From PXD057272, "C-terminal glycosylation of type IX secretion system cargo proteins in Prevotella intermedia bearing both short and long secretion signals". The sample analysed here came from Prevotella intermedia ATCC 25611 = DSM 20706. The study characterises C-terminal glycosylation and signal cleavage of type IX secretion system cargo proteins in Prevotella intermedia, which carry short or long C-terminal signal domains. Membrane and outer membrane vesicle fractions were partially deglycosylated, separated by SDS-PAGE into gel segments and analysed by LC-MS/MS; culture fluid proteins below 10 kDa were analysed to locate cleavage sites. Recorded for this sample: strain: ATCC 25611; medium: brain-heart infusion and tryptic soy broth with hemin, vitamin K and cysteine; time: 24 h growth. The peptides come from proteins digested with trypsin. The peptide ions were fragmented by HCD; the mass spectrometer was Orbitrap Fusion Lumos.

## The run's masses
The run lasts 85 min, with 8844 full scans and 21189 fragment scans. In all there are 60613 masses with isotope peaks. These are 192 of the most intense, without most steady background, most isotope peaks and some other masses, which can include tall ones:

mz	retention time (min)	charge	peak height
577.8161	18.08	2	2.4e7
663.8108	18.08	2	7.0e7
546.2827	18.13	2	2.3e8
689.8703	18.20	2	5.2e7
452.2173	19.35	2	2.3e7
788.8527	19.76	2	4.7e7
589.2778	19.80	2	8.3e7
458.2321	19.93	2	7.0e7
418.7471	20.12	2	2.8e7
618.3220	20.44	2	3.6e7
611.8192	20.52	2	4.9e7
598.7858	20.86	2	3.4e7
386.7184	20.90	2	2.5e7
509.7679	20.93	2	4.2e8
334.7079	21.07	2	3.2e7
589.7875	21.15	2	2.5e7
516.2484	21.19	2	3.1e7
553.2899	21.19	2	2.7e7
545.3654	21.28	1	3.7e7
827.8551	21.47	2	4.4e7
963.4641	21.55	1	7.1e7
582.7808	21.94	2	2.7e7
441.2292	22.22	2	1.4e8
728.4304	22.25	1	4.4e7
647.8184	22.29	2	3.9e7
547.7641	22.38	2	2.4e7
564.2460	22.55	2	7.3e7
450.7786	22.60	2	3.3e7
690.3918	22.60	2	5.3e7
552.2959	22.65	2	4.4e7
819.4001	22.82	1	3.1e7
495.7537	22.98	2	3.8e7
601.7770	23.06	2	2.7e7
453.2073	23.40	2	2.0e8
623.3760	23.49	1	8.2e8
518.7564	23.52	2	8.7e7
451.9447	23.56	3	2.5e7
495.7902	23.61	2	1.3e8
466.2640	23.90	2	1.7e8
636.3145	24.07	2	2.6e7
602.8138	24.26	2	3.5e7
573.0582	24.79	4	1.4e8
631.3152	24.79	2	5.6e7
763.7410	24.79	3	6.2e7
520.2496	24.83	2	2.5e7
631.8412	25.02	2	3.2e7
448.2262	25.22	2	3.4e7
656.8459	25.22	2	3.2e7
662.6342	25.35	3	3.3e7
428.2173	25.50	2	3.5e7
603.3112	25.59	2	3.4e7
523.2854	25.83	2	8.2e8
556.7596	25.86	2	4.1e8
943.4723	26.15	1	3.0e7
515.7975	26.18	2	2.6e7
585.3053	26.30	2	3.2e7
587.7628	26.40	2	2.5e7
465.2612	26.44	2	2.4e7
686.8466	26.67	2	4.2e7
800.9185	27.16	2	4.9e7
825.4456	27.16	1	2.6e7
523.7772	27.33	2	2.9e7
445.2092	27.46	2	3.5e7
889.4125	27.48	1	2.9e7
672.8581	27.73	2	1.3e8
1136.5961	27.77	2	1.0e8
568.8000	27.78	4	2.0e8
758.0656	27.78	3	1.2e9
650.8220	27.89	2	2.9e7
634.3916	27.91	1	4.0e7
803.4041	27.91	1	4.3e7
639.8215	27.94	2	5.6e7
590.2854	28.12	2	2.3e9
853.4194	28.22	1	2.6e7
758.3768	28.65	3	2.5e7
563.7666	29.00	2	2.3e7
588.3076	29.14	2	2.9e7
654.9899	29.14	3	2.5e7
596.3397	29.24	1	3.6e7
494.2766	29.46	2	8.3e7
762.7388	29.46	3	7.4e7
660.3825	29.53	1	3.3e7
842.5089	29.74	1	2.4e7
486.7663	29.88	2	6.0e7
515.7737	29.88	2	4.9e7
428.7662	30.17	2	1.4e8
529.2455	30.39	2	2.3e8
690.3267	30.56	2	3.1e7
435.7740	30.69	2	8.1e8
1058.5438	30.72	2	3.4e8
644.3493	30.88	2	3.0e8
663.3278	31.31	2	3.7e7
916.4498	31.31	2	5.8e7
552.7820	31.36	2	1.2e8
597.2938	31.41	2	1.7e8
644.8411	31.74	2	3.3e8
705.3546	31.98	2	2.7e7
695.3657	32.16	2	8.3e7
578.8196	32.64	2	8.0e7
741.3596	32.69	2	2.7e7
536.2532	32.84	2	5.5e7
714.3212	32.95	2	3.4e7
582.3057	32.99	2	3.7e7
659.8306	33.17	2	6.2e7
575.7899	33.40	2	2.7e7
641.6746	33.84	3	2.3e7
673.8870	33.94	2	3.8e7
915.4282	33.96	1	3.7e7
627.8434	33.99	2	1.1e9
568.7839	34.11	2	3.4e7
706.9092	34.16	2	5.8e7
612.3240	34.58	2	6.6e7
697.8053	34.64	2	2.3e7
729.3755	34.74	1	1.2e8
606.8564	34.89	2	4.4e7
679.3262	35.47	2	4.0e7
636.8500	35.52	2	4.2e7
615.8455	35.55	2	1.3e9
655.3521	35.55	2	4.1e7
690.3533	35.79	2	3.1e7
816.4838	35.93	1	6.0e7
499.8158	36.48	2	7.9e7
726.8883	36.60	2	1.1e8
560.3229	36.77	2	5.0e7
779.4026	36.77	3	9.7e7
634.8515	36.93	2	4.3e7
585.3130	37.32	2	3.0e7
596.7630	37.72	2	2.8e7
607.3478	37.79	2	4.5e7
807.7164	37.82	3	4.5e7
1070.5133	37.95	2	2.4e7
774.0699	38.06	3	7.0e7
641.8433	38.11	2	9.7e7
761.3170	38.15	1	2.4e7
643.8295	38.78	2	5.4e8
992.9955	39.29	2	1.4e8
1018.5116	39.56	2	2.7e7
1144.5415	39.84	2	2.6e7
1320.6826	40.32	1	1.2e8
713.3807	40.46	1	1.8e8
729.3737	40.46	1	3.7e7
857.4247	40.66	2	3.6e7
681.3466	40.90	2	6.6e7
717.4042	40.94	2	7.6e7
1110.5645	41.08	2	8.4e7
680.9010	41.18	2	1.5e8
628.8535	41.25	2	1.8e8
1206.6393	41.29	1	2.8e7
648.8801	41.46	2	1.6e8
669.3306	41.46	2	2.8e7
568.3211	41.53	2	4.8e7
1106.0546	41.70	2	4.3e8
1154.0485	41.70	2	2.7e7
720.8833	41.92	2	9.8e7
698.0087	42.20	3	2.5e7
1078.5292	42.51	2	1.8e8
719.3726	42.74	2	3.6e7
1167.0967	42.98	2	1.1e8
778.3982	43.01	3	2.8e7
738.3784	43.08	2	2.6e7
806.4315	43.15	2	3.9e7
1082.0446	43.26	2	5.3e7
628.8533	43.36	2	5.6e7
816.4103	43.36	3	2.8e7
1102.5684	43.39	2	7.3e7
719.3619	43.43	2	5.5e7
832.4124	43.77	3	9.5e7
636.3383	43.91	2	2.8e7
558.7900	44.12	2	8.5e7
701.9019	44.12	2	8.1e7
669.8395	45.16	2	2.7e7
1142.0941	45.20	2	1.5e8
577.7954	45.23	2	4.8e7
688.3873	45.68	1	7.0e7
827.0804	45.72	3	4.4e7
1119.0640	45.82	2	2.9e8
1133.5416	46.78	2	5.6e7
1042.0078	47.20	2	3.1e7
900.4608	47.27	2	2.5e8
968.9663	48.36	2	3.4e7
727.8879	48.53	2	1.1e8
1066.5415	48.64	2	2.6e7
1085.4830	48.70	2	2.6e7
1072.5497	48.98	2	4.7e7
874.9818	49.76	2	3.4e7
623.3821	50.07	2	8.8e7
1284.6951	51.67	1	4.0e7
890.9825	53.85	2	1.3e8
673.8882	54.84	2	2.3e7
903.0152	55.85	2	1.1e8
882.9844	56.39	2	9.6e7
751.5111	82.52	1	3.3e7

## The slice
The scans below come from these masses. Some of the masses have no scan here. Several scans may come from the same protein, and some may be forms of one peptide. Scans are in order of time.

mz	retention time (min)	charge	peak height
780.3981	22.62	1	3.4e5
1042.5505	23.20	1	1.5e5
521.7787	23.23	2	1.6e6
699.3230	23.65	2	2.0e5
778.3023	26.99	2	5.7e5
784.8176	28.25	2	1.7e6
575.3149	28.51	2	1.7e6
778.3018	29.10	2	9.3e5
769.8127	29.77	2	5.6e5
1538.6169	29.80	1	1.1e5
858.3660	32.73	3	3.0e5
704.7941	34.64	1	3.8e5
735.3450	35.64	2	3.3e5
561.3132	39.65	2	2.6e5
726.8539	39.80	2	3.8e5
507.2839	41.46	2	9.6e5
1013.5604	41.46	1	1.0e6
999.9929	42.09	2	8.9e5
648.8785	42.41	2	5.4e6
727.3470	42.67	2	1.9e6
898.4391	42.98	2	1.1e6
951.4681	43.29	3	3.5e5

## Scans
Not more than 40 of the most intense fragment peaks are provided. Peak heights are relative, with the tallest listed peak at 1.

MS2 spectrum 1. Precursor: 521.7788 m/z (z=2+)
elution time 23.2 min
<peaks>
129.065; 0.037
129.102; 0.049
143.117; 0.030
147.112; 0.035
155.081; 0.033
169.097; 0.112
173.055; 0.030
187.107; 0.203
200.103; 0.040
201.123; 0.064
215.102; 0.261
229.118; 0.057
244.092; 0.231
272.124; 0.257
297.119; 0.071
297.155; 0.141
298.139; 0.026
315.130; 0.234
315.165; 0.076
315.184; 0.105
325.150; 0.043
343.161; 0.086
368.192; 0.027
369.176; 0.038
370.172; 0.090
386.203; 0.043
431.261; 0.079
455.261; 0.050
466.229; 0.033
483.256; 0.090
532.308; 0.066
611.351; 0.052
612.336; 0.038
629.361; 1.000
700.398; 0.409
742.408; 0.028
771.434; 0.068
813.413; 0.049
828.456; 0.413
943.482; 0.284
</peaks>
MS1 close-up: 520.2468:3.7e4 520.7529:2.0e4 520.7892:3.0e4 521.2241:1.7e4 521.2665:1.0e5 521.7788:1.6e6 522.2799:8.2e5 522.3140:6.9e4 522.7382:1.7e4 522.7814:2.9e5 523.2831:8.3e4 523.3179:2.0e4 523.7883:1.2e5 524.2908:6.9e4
Fragment ions:
  147.112 y1 +K
  431.261 y4 +GNI
  532.308 y5 +T
  629.361 y6 +P
  315.184 y6^2
  700.398 y7 +A
  771.434 y8 +A
  828.456 y9 +G
  943.482 y10 +D
  215.102 b2 +VD
  272.124 b3 +G
  343.161 b4 +A
  129.102 y1-18
  611.351 y6-18
  612.336 y6-17
  325.150 b4-18
  187.107 a2
  315.165 a4
  129.065 internal-GA
  169.097 internal-AP
  173.055 internal-DG
  200.103 internal-GAA
  244.092 internal-DGA
  297.155 internal-GAAP
  315.130 internal-DGAA
  370.172 internal-PTGN
  386.203 internal-TGNI
  483.256 internal-PTGNI
Top candidate: VDGAAPTGNIK [99%]
Protein: a variant or close relative of Outer membrane lipoprotein Omp28 (PI172_0079, A0AAD1F679)

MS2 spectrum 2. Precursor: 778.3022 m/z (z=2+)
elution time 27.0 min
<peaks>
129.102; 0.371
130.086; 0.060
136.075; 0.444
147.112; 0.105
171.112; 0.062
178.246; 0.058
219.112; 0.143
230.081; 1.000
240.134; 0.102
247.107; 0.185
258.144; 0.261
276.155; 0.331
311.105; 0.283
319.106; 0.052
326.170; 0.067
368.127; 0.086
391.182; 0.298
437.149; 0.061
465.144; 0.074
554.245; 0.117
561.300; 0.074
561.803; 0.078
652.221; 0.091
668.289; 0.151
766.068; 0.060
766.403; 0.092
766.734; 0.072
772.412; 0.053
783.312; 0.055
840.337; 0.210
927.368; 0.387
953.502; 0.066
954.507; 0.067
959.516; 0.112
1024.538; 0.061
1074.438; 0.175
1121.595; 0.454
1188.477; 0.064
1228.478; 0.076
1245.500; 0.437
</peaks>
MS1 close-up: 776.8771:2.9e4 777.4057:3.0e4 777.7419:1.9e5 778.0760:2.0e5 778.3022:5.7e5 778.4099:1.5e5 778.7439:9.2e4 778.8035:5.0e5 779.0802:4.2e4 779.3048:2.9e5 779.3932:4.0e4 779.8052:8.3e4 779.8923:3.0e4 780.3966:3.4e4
Fragment ions:
  147.112 y1 +K
  276.155 y2 +E
  391.182 y3 +N[Deamidated]
  554.245 y4 +Y
  668.289 y5 +N
  783.312 y6 +D
  840.337 y7 +G
  927.368 y8 +S
  1074.438 y9 +F
  1188.477 y10 +N
  1245.500 y11 +G
  311.105 b2 +YM[Oxidation]
  368.127 b3 +G
  129.102 y1-18
  130.086 y1-17
  258.144 y2-18
  1228.478 y11-17
  247.107 b2-64
  465.144 b4-17
  319.106 internal-M[Oxidation]GN
  136.075 imm Y
Top candidate: YM[Oxidation]GNFSGDNYN[Deamidated]EK [99%]
Protein: Outer membrane lipoprotein Omp28 (PI172_0079, A0AAD1F679)

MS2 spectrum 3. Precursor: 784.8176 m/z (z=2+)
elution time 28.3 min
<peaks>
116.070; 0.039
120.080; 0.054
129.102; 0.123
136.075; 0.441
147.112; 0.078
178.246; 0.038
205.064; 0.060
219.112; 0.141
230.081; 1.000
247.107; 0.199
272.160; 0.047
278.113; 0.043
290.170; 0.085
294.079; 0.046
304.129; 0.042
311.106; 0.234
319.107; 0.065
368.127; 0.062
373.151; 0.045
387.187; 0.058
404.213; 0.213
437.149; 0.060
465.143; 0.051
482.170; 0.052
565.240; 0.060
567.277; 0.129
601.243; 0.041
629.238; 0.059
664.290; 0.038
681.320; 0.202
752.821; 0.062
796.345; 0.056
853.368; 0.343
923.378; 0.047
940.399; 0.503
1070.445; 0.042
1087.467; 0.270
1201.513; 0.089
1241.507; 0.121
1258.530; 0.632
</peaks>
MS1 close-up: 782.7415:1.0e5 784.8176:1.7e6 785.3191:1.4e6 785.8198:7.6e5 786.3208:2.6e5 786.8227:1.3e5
Compared with scan 2, the neutral mass is about 13.03 Da heavier. The peaks in common include that scan's b2, b3 and y1. Shifted by that mass: scan 2's y3 to 404.213, y4 to 567.277, y5 to 681.320, y6 to 796.345, y7 to 853.368.
Fragment ions:
  147.112 y1 +K
  290.170 y2 +E[Methyl]
  404.213 y3 +N
  567.277 y4 +Y
  681.320 y5 +N
  796.345 y6 +D
  853.368 y7 +G
  940.399 y8 +S
  1087.467 y9 +F
  1201.513 y10 +N
  1258.530 y11 +G
  311.106 b2 +YM[Oxidation]
  368.127 b3 +G
  482.170 b4 +N
  629.238 b5 +F
  129.102 y1-18
  272.160 y2-18
  387.187 y3-17
  664.290 y5-17
  923.378 y8-17
  1070.445 y9-17
  1241.507 y11-17
  247.107 b2-64
  304.129 b3-64
  465.143 b4-17
  565.240 b5-64
  601.243 a5
  752.821 p-64^2
  205.064 internal-M[Oxidation]G
  278.113 internal-NY
  319.107 internal-M[Oxidation]GN
  120.080 imm F
  136.075 imm Y
Top candidate: YM[Oxidation]GNFSGDNYNE[Methyl]K [90%]
Protein: Outer membrane lipoprotein Omp28 (PI172_0079, A0AAD1F679)

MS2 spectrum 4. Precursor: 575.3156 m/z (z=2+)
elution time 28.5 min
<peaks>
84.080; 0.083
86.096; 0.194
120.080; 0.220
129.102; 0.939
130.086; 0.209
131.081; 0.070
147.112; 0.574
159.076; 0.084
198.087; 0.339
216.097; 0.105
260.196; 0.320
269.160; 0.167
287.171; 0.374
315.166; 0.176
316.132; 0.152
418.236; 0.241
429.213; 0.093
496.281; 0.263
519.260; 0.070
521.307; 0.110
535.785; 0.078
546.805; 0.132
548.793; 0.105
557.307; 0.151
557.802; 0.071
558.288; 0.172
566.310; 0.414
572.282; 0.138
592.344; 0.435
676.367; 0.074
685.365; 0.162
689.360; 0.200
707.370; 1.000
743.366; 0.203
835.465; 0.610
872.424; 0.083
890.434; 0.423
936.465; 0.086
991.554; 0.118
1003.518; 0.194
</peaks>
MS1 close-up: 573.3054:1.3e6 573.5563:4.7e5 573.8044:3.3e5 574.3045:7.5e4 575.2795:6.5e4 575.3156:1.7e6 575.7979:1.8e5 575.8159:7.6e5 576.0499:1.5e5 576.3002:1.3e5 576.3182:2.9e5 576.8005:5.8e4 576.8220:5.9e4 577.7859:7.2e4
Fragment ions:
  147.112 y1 +K
  260.196 y2 +L
  521.307 y5 +GGF
  592.344 y6 +A
  707.370 y7 +N[Deamidated]
  835.465 y8 +K
  418.236 y8^2
  991.554 y10 +GV
  496.281 y10^2
  546.805 y11^2 +T
  159.076 b2 +GT
  216.097 b3 +G
  315.166 b4 +V
  558.288 b6 +KN[Deamidated]
  743.366 b9 +AGG
  890.434 b10 +F
  1003.518 b11 +L
  129.102 y1-18
  130.086 y1-17
  198.087 b3-18
  872.424 b10-18
  131.081 a2
  287.171 a4
  566.310 p-18^2
  84.080 imm K-17
  86.096 imm L/I
  120.080 imm F
Top candidate: GTGVKN[Deamidated]AGGFLK [99%]
Protein: a variant or close relative of Outer membrane lipoprotein Omp28 (PI172_0079, A0AAD1F679)

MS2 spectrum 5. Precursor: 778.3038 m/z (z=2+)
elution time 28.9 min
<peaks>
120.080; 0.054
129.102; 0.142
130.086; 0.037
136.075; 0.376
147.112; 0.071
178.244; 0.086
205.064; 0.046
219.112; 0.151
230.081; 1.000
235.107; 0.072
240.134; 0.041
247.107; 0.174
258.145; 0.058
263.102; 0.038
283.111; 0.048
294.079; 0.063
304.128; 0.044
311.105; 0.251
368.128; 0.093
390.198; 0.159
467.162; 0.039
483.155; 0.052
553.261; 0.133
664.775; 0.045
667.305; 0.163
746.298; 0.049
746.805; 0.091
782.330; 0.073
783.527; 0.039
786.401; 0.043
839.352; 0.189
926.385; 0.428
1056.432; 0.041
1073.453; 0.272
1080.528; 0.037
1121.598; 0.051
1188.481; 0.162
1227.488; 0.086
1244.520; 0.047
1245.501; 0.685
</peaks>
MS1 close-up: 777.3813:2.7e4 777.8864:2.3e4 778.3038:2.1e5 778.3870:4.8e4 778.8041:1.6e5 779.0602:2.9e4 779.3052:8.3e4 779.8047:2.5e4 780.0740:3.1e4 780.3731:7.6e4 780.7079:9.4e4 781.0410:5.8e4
The same precursor as scan 2, but 2 min later. A modification may sit on another residue here, which would move the fragments between the two sites. The peaks in common include scan 2's b2, b3, y1, y10 and y11.
Fragment ions:
  147.112 y1 +K
  390.198 y3 +NE
  553.261 y4 +Y
  667.305 y5 +N
  782.330 y6 +D
  839.352 y7 +G
  926.385 y8 +S
  1073.453 y9 +F
  1188.481 y10 +N[Deamidated]
  1245.501 y11 +G
  311.105 b2 +YM[Oxidation]
  368.128 b3 +G
  483.155 b4 +N[Deamidated]
  129.102 y1-18
  130.086 y1-17
  258.145 y2-18
  1056.432 y9-17
  1227.488 y11-18
  247.107 b2-64
  304.128 b3-64
  283.111 a2
  205.064 internal-M[Oxidation]G
  235.107 internal-FS
  263.102 internal-N[Deamidated]F
  467.162 internal-M[Oxidation]GN[Deamidated]F
  120.080 imm F
  136.075 imm Y
Top candidate: YM[Oxidation]GN[Deamidated]FSGDNYNEK [99%]
Protein: Outer membrane lipoprotein Omp28 (PI172_0079, A0AAD1F679)

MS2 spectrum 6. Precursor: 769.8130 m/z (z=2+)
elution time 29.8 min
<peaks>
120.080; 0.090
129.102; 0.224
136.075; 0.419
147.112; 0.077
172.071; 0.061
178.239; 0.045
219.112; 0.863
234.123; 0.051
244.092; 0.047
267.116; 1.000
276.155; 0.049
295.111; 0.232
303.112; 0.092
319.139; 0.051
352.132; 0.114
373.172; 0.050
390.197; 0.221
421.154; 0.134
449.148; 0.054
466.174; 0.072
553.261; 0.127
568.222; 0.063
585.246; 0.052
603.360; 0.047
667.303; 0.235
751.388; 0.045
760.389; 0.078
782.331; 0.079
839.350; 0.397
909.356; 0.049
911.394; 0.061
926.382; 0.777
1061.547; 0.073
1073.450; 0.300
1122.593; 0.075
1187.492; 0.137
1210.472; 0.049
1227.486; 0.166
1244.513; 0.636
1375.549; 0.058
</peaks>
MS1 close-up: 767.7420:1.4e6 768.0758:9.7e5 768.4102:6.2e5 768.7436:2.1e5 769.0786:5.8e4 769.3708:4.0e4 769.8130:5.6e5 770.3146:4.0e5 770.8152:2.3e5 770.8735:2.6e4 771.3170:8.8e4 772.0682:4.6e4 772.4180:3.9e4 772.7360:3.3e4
Against scan 5, the neutral mass is about 16.98 Da lighter. The peaks in common include scan 5's y1, y3, y4, y5, y6, y7, y8 and y9. Shifted by that mass: that scan's b4 to 466.174.
Fragment ions:
  147.112 y1 +K
  276.155 y2 +E
  390.197 y3 +N
  553.261 y4 +Y
  667.303 y5 +N
  782.331 y6 +D
  839.350 y7 +G
  926.382 y8 +S
  1073.450 y9 +F
  1187.492 y10 +N
  1244.513 y11 +G
  1375.549 y12 +M
  295.111 b2 +YM
  352.132 b3 +G
  466.174 b4 +N
  129.102 y1-18
  373.172 y3-17
  909.356 y8-17
  585.246 y10-18^2
  1227.486 y11-17
  449.148 b4-17
  267.116 a2
  172.071 internal-GN
  244.092 internal-NE
  303.112 internal-MGN
  319.139 internal-GNF
  120.080 imm F
  136.075 imm Y
Top candidate: YMGNFSGDNYNEK [99%]
Protein: Outer membrane lipoprotein Omp28 (PI172_0079, A0AAD1F679)

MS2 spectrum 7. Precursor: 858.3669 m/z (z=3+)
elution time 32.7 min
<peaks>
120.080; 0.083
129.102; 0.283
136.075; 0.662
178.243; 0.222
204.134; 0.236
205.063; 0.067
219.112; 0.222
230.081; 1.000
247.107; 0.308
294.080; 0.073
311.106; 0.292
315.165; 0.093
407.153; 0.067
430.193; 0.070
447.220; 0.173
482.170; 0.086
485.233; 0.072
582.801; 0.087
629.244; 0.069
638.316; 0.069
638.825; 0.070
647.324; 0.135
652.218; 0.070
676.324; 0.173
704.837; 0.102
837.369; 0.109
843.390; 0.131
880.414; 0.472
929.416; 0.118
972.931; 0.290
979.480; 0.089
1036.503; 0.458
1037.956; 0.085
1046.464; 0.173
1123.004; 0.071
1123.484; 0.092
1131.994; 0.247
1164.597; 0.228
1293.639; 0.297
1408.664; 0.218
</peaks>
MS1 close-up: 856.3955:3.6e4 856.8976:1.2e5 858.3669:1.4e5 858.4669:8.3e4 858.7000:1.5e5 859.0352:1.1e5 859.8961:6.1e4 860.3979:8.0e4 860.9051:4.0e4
Compared with scan 2, this peptide measures about 1017.49 Da heavier. Shared peaks include scan 2's b2. Moved by the same mass: that scan's y1 to 1164.597 (y11 here), y2 to 1293.639 (y12 here), y3 to 1408.664 (y13 here).
Fragment ions:
  204.134 y2 +GK
  447.220 y4 +NE
  676.324 y6 +TQ
  880.414 y8 +GF
  979.480 y9 +V
  1036.503 y10 +G
  1164.597 y11 +K
  582.801 y11^2
  1293.639 y12 +E
  647.324 y12^2
  1408.664 y13 +N[Deamidated]
  704.837 y13^2
  843.390 y15^2 +NY
  929.416 y17^2 +GD
  972.931 y18^2 +S
  1046.464 y19^2 +F
  1131.994 y21^2 +GN
  311.106 b2 +YM[Oxidation]
  482.170 b4 +GN
  629.244 b5 +F
  129.102 y1-18
  315.165 y3-18
  430.193 y4-17
  638.316 y12-18^2
  1037.956 y19-17^2
  1123.484 y21-17^2
  247.107 b2-64
  205.063 internal-M[Oxidation]G
  407.153 internal-FSGD
  120.080 imm F
  136.075 imm Y
Top candidate: YM[Oxidation]GNFSGDNYN[Deamidated]EKGVGFTQNEGK [98%]
Protein: Outer membrane lipoprotein Omp28 (PI172_0079, A0AAD1F679)

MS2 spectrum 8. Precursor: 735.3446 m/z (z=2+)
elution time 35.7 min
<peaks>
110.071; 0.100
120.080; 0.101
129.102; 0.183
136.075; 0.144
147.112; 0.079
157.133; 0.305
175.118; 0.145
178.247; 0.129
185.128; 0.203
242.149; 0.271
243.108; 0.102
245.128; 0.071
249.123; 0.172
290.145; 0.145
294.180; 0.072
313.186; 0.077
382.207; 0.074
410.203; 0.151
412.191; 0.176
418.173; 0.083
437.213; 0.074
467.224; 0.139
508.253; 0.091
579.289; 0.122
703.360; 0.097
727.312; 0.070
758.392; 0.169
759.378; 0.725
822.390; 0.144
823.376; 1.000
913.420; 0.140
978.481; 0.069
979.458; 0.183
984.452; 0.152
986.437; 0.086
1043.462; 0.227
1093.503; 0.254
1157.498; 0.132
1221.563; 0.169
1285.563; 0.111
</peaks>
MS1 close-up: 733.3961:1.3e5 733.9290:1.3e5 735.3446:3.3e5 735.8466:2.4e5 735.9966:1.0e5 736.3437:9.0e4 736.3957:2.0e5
Fragment ions:
  175.118 y1 +R
  290.145 y2 +N[Deamidated]
  437.213 y3 +F
  508.253 y4 +A
  579.289 y5 +A
  823.376 y7 +PM[Oxidation]
  412.191 y7^2
  986.437 y8 +Y
  1043.462 y9 +G
  1157.498 y10 +N
  1285.563 y12 +GA
  185.128 b2 +AL
  242.149 b3 +G
  313.186 b4 +A
  759.378 y7-64
  979.458 y9-64
  1093.503 y10-64
  1221.563 y12-64
  410.203 b5-17
  467.224 b6-17
  157.133 a2
  243.108 internal-GAN
  120.080 imm F
  136.075 imm Y
Top candidate: ALGANGYPM[Oxidation]AAFN[Deamidated]R [95%]
Protein: a variant or close relative of Outer membrane lipoprotein Omp28 (PI172_0079, A0AAD1F679)

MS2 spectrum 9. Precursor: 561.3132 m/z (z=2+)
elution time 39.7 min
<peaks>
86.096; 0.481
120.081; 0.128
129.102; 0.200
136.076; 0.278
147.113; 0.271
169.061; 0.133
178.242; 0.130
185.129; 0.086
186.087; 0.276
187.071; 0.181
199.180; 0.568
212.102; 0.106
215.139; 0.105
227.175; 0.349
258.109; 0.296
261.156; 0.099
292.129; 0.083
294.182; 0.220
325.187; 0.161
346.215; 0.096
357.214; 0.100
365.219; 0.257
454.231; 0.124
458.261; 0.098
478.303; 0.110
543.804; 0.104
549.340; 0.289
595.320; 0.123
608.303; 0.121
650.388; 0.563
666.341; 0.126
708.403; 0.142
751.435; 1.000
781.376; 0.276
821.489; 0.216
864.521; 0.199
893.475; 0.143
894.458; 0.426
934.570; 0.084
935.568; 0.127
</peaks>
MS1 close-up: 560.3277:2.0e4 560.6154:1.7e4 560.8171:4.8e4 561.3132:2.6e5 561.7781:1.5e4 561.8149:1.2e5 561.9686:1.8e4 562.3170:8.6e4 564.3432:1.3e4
Fragment ions:
  147.113 y1 +K
  294.182 y2 +F
  365.219 y3 +A
  478.303 y4 +I
  549.340 y5 +A
  650.388 y6 +T
  751.435 y7 +T
  864.521 y8 +L
  187.071 b2 +EG
  258.109 b3 +A
  129.102 y1-18
  169.061 b2-18
  454.231 b5-18
  185.129 internal-AL
  215.139 internal-LT
  357.214 internal-TAIA
  86.096 imm L/I
  120.081 imm F
Top candidate: EGALTTAIAFK [99%]
Protein: a variant or close relative of Outer membrane lipoprotein Omp28 (PI172_0079, A0AAD1F679)

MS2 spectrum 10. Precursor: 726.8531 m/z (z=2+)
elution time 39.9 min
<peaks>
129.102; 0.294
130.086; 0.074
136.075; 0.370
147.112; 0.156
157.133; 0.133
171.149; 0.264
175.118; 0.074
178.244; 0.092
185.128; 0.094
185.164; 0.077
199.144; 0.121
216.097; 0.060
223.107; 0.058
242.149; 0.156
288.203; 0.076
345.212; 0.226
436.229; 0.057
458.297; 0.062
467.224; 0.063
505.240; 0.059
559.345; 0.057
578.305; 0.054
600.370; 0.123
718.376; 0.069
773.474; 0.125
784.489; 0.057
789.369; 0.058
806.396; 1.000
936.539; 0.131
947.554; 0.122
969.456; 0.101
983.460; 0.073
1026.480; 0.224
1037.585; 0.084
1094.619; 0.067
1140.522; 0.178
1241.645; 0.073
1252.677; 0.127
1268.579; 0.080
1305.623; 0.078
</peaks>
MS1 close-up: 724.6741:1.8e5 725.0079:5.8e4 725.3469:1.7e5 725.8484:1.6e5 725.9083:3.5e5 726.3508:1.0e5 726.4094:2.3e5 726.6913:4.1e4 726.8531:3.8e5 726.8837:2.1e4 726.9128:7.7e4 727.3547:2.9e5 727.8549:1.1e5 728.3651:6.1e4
Relative to scan 8, this peptide measures about 16.98 Da lighter. Shared peaks include scan 8's b2, b3 and y1. Shifted by that mass: that scan's y7 to 806.396, y8 to 969.456, y9 to 1026.480, y10 to 1140.522, y12 to 1268.579.
Fragment ions:
  175.118 y1 +R
  436.229 y3 +FN
  578.305 y5 +AA
  806.396 y7 +PM
  969.456 y8 +Y
  1026.480 y9 +G
  1140.522 y10 +N
  1268.579 y12 +GA
  185.128 b2 +AL
  242.149 b3 +G
  789.369 y7-17
  467.224 b6-17
  157.133 a2
  136.075 imm Y
Top candidate: ALGANGYPMAAFNR [99%]
Protein: a variant or close relative of Outer membrane lipoprotein Omp28 (PI172_0079, A0AAD1F679)
Apparently also in the isolation window: VVTNTYTLTLPTK, 2+, precursor 725.91. Ions: y1 147.112, b2 199.144, y3 345.212, y4 458.297, y5 559.345, y7 773.474, y8 936.539, y9 1037.585, y11 1252.677

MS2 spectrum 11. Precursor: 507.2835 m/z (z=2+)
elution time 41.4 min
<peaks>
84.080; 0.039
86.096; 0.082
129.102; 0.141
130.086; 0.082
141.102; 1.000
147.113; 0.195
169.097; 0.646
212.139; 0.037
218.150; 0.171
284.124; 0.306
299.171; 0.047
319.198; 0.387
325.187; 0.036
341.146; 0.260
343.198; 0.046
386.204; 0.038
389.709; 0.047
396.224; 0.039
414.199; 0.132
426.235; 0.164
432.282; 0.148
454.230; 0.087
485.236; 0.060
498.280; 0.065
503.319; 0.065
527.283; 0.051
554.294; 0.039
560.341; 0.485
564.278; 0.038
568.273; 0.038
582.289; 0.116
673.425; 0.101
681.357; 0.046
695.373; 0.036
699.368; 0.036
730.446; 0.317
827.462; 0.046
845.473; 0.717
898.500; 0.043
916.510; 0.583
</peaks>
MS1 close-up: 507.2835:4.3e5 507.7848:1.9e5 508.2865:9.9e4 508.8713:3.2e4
Fragment ions:
  147.113 y1 +K
  218.150 y2 +A
  319.198 y3 +T
  432.282 y4 +I
  503.319 y5 +A
  560.341 y6 +G
  673.425 y7 +I
  730.446 y8 +G
  845.473 y9 +D
  916.510 y10 +A
  169.097 b2 +PA
  284.124 b3 +D
  341.146 b4 +G
  454.230 b5 +I
  582.289 b7 +GA
  695.373 b8 +I
  129.102 y1-18
  130.086 y1-17
  827.462 y9-18
  898.500 y10-18
  564.278 b7-18
  141.102 a2
  426.235 a5
  554.294 a7
  498.280 p-18^2
  299.171 internal-GIGA
  343.198 internal-GAIT
  84.080 imm K-17
  86.096 imm L/I
Top candidate: PADGIGAITAK [99%]
Protein: a variant or close relative of Outer membrane lipoprotein Omp28 (PI172_0079, A0AAD1F679)

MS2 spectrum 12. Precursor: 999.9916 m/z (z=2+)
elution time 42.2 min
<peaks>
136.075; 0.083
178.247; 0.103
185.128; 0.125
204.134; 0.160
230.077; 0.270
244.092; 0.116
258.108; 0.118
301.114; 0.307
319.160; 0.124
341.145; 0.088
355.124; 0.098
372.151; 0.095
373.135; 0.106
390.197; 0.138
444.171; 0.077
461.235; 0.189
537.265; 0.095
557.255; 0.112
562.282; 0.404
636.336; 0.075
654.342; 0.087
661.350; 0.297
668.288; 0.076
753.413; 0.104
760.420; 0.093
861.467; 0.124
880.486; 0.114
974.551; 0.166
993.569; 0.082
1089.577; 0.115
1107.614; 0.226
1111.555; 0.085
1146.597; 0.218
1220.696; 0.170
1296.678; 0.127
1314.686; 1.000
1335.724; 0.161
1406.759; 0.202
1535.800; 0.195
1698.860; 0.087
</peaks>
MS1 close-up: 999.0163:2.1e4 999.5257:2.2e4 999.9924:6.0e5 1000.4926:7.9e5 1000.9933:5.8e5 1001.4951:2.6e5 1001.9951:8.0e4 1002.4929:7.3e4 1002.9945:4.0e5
Fragment ions: none
Top candidate: unassigned

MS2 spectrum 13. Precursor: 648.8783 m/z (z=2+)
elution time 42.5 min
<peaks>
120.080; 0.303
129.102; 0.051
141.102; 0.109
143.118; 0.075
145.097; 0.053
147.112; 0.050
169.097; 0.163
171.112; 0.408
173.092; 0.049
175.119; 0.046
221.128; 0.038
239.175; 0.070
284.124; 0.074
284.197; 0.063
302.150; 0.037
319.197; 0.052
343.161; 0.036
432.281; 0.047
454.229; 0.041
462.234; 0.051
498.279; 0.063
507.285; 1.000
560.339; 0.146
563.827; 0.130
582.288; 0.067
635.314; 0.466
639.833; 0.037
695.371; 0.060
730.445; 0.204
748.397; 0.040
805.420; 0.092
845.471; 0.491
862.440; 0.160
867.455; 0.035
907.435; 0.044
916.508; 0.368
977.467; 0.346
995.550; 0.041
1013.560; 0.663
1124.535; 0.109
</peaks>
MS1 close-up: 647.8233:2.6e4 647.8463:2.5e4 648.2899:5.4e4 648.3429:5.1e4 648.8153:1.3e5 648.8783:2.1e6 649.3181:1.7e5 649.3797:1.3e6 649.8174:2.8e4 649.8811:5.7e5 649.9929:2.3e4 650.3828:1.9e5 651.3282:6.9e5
Relative to scan 11, the neutral mass is about 283.19 Da heavier. Shared peaks include that scan's y1, y3, y4, y6, y8, y9 and y10.
Fragment ions:
  147.112 y1 +K
  319.197 y3 +TA
  432.281 y4 +I
  560.339 y6 +GA
  730.445 y8 +GI
  845.471 y9 +D
  916.508 y10 +A
  1013.560 y11 +P
  507.285 y11^2
  563.827 y12^2 +L
  171.112 b2 +VA
  284.197 b3 +L
  129.102 y1-18
  995.550 y11-18
  498.279 y11-18^2
  143.118 a2
  141.102 internal-PA-28
  145.097 internal-TA-28
  169.097 internal-PA
  173.092 internal-TA
  284.124 internal-PAD
  343.161 internal-DGIG
  454.229 internal-PADGI
Top candidate: VALPADGIGAITAK [99%]
Protein: a variant or close relative of Outer membrane lipoprotein Omp28 (PI172_0079, A0AAD1F679)

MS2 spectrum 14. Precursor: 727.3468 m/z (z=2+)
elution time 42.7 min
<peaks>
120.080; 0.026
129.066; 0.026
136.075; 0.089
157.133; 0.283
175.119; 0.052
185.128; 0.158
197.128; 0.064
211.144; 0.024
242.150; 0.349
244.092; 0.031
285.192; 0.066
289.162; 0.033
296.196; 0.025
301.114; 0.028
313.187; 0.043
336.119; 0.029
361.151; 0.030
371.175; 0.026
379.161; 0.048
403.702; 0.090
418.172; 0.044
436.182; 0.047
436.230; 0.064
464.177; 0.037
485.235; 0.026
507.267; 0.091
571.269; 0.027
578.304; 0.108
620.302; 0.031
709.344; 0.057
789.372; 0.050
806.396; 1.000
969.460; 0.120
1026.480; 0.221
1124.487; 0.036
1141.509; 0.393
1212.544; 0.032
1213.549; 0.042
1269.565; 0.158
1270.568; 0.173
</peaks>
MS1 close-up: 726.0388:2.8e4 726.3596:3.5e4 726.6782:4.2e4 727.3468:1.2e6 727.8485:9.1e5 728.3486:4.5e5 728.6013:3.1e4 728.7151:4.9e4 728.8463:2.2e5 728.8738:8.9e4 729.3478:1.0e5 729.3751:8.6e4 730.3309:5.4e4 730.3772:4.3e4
Compared with scan 10, this peptide measures about 0.99 Da heavier. Recurring here: scan 10's b2, b3, y1, y3, y5, y7, y8 and y9. Moved by the same mass: scan 10's y10 to 1141.509, y12 to 1269.565.
Fragment ions:
  175.119 y1 +R
  289.162 y2 +N
  436.230 y3 +F
  507.267 y4 +A
  578.304 y5 +A
  709.344 y6 +M
  806.396 y7 +P
  403.702 y7^2
  969.460 y8 +Y
  1026.480 y9 +G
  1141.509 y10 +N[Deamidated]
  1212.544 y11 +A
  1269.565 y12 +G
  185.128 b2 +AL
  242.150 b3 +G
  313.187 b4 +A
  485.235 b6 +N[Deamidated]G
  789.372 y7-17
  1124.487 y10-17
  157.133 a2
  285.192 a4
  129.066 internal-GA
  244.092 internal-GAN[Deamidated]
  301.114 internal-GAN[Deamidated]G
  336.119 internal-N[Deamidated]GY
  371.175 internal-PMAA
  120.080 imm F
  136.075 imm Y
  1213.549 y11+i
  1270.568 y12+i
Top candidate: ALGAN[Deamidated]GYPMAAFNR [99%]
Protein: a variant or close relative of Outer membrane lipoprotein Omp28 (PI172_0079, A0AAD1F679)

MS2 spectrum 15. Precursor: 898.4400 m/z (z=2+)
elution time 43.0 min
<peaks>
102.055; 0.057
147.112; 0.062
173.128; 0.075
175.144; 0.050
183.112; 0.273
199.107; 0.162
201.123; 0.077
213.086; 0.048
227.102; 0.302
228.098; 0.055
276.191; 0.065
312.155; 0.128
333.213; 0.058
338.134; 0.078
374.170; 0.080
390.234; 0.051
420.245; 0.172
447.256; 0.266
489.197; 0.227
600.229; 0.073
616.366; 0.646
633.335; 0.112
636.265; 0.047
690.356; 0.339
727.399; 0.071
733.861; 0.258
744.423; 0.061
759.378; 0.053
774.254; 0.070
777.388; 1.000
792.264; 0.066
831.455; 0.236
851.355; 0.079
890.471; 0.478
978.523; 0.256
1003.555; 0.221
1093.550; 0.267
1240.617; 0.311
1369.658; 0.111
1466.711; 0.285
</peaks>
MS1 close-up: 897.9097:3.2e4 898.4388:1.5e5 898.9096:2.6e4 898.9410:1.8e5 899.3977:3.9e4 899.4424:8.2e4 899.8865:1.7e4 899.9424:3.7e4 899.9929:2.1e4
Fragment ions:
  147.112 y1 +K
  333.213 y3 +SV
  420.245 y4 +S
  616.366 y6 +PV
  744.423 y7 +Q
  831.455 y8 +S
  978.523 y9 +F
  1093.550 y10 +D
  1240.617 y11 +F
  1369.658 y12 +E
  1466.711 y13 +P
  733.861 y13^2
  201.123 b2 +VT
  727.399 y7-17
  183.112 b2-18
  312.155 b3-18
  173.128 a2
  199.107 internal-EP-28
  227.102 internal-EP
  374.170 internal-PEF
  489.197 internal-PEFD
  636.265 internal-PEFDF
  102.055 imm E
Top candidate: VTEPEFDFSQPVSSVK [99%]
Protein: Outer membrane lipoprotein Omp28 (PI172_0079, A0AAD1F679)

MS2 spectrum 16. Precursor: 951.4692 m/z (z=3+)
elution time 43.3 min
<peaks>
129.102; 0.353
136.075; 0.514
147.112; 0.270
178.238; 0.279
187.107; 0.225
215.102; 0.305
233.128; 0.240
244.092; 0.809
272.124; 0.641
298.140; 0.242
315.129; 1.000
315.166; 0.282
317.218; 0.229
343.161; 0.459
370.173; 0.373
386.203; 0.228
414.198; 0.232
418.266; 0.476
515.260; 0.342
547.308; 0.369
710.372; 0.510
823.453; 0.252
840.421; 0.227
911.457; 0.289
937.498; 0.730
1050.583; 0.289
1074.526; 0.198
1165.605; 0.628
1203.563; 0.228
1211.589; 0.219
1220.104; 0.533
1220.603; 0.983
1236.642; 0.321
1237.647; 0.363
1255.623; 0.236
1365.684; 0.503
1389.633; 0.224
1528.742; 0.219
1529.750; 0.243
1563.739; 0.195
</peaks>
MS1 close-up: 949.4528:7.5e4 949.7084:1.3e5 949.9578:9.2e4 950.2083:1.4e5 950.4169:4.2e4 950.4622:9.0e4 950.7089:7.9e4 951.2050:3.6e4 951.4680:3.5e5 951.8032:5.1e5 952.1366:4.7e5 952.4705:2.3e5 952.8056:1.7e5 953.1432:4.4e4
Compared with scan 1, this peptide measures about 1809.84 Da heavier. The peaks in common include that scan's b2, b3, b4 and y1. Moved by the same mass, divided by the ion's charge: that scan's y6^2 to 1220.104 (y22^2 here).
Fragment ions:
  147.112 y1 +K
  317.218 y3 +GL
  418.266 y4 +T
  547.308 y5 +E
  710.372 y6 +Y
  823.453 y7 +L
  937.498 y8 +N
  1050.583 y9 +I
  1165.605 y10 +D
  1236.642 y11 +A
  1365.684 y12 +E
  1528.742 y13 +Y
  1220.104 y22^2
  1255.623 y23^2 +A
  215.102 b2 +VD
  272.124 b3 +G
  343.161 b4 +A
  414.198 b5 +A
  129.102 y1-18
  1211.589 y22-17^2
  187.107 a2
  315.166 a4
  386.203 a5
  244.092 internal-DGA
  315.129 internal-DGAA
  370.173 internal-PTGN
  136.075 imm Y
  1220.603 y22^2+i
  1237.647 y11+i
  1529.750 y13+i
Top candidate: VDGAAPTGNIKNDAYEADINLYETGLK [99%]
Protein: a variant or close relative of Outer membrane lipoprotein Omp28 (PI172_0079, A0AAD1F679)

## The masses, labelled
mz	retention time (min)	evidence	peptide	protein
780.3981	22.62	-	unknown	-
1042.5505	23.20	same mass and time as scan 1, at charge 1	VDGAAPTGNIK	a variant or close relative of Outer membrane lipoprotein Omp28 (A0AAD1F679)
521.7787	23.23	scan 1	VDGAAPTGNIK	a variant or close relative of Outer membrane lipoprotein Omp28 (A0AAD1F679)
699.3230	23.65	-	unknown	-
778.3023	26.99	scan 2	YM[Oxidation]GNFSGDNYN[Deamidated]EK	Outer membrane lipoprotein Omp28 (A0AAD1F679)
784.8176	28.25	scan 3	YM[Oxidation]GNFSGDNYNE[Methyl]K	Outer membrane lipoprotein Omp28 (A0AAD1F679)
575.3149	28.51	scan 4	GTGVKN[Deamidated]AGGFLK	a variant or close relative of Outer membrane lipoprotein Omp28 (A0AAD1F679)
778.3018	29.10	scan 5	YM[Oxidation]GN[Deamidated]FSGDNYNEK	Outer membrane lipoprotein Omp28 (A0AAD1F679)
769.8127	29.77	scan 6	YMGNFSGDNYNEK	Outer membrane lipoprotein Omp28 (A0AAD1F679)
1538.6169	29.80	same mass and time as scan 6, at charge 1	YMGNFSGDNYNEK	Outer membrane lipoprotein Omp28 (A0AAD1F679)
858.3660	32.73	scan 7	YM[Oxidation]GNFSGDNYN[Deamidated]EKGVGFTQNEGK	Outer membrane lipoprotein Omp28 (A0AAD1F679)
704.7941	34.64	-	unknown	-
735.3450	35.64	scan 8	ALGANGYPM[Oxidation]AAFN[Deamidated]R	a variant or close relative of Outer membrane lipoprotein Omp28 (A0AAD1F679)
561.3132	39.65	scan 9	EGALTTAIAFK	a variant or close relative of Outer membrane lipoprotein Omp28 (A0AAD1F679)
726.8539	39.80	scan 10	ALGANGYPMAAFNR	a variant or close relative of Outer membrane lipoprotein Omp28 (A0AAD1F679)
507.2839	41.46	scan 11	PADGIGAITAK	a variant or close relative of Outer membrane lipoprotein Omp28 (A0AAD1F679)
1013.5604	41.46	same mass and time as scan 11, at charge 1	PADGIGAITAK	a variant or close relative of Outer membrane lipoprotein Omp28 (A0AAD1F679)
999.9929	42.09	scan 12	unknown	-
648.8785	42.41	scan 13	VALPADGIGAITAK	a variant or close relative of Outer membrane lipoprotein Omp28 (A0AAD1F679)
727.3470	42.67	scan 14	ALGAN[Deamidated]GYPMAAFNR	a variant or close relative of Outer membrane lipoprotein Omp28 (A0AAD1F679)
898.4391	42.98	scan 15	VTEPEFDFSQPVSSVK	Outer membrane lipoprotein Omp28 (A0AAD1F679)
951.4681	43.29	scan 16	VDGAAPTGNIKNDAYEADINLYETGLK	a variant or close relative of Outer membrane lipoprotein Omp28 (A0AAD1F679)

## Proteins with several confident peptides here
- Scans 1, 2, 3, 4, 5, 6, 7, 8, 9, 10, 11, 13, 14, 15 and 16: 10 peptides of Outer membrane lipoprotein Omp28 (PI172_0079, A0AAD1F679) or of its close relatives.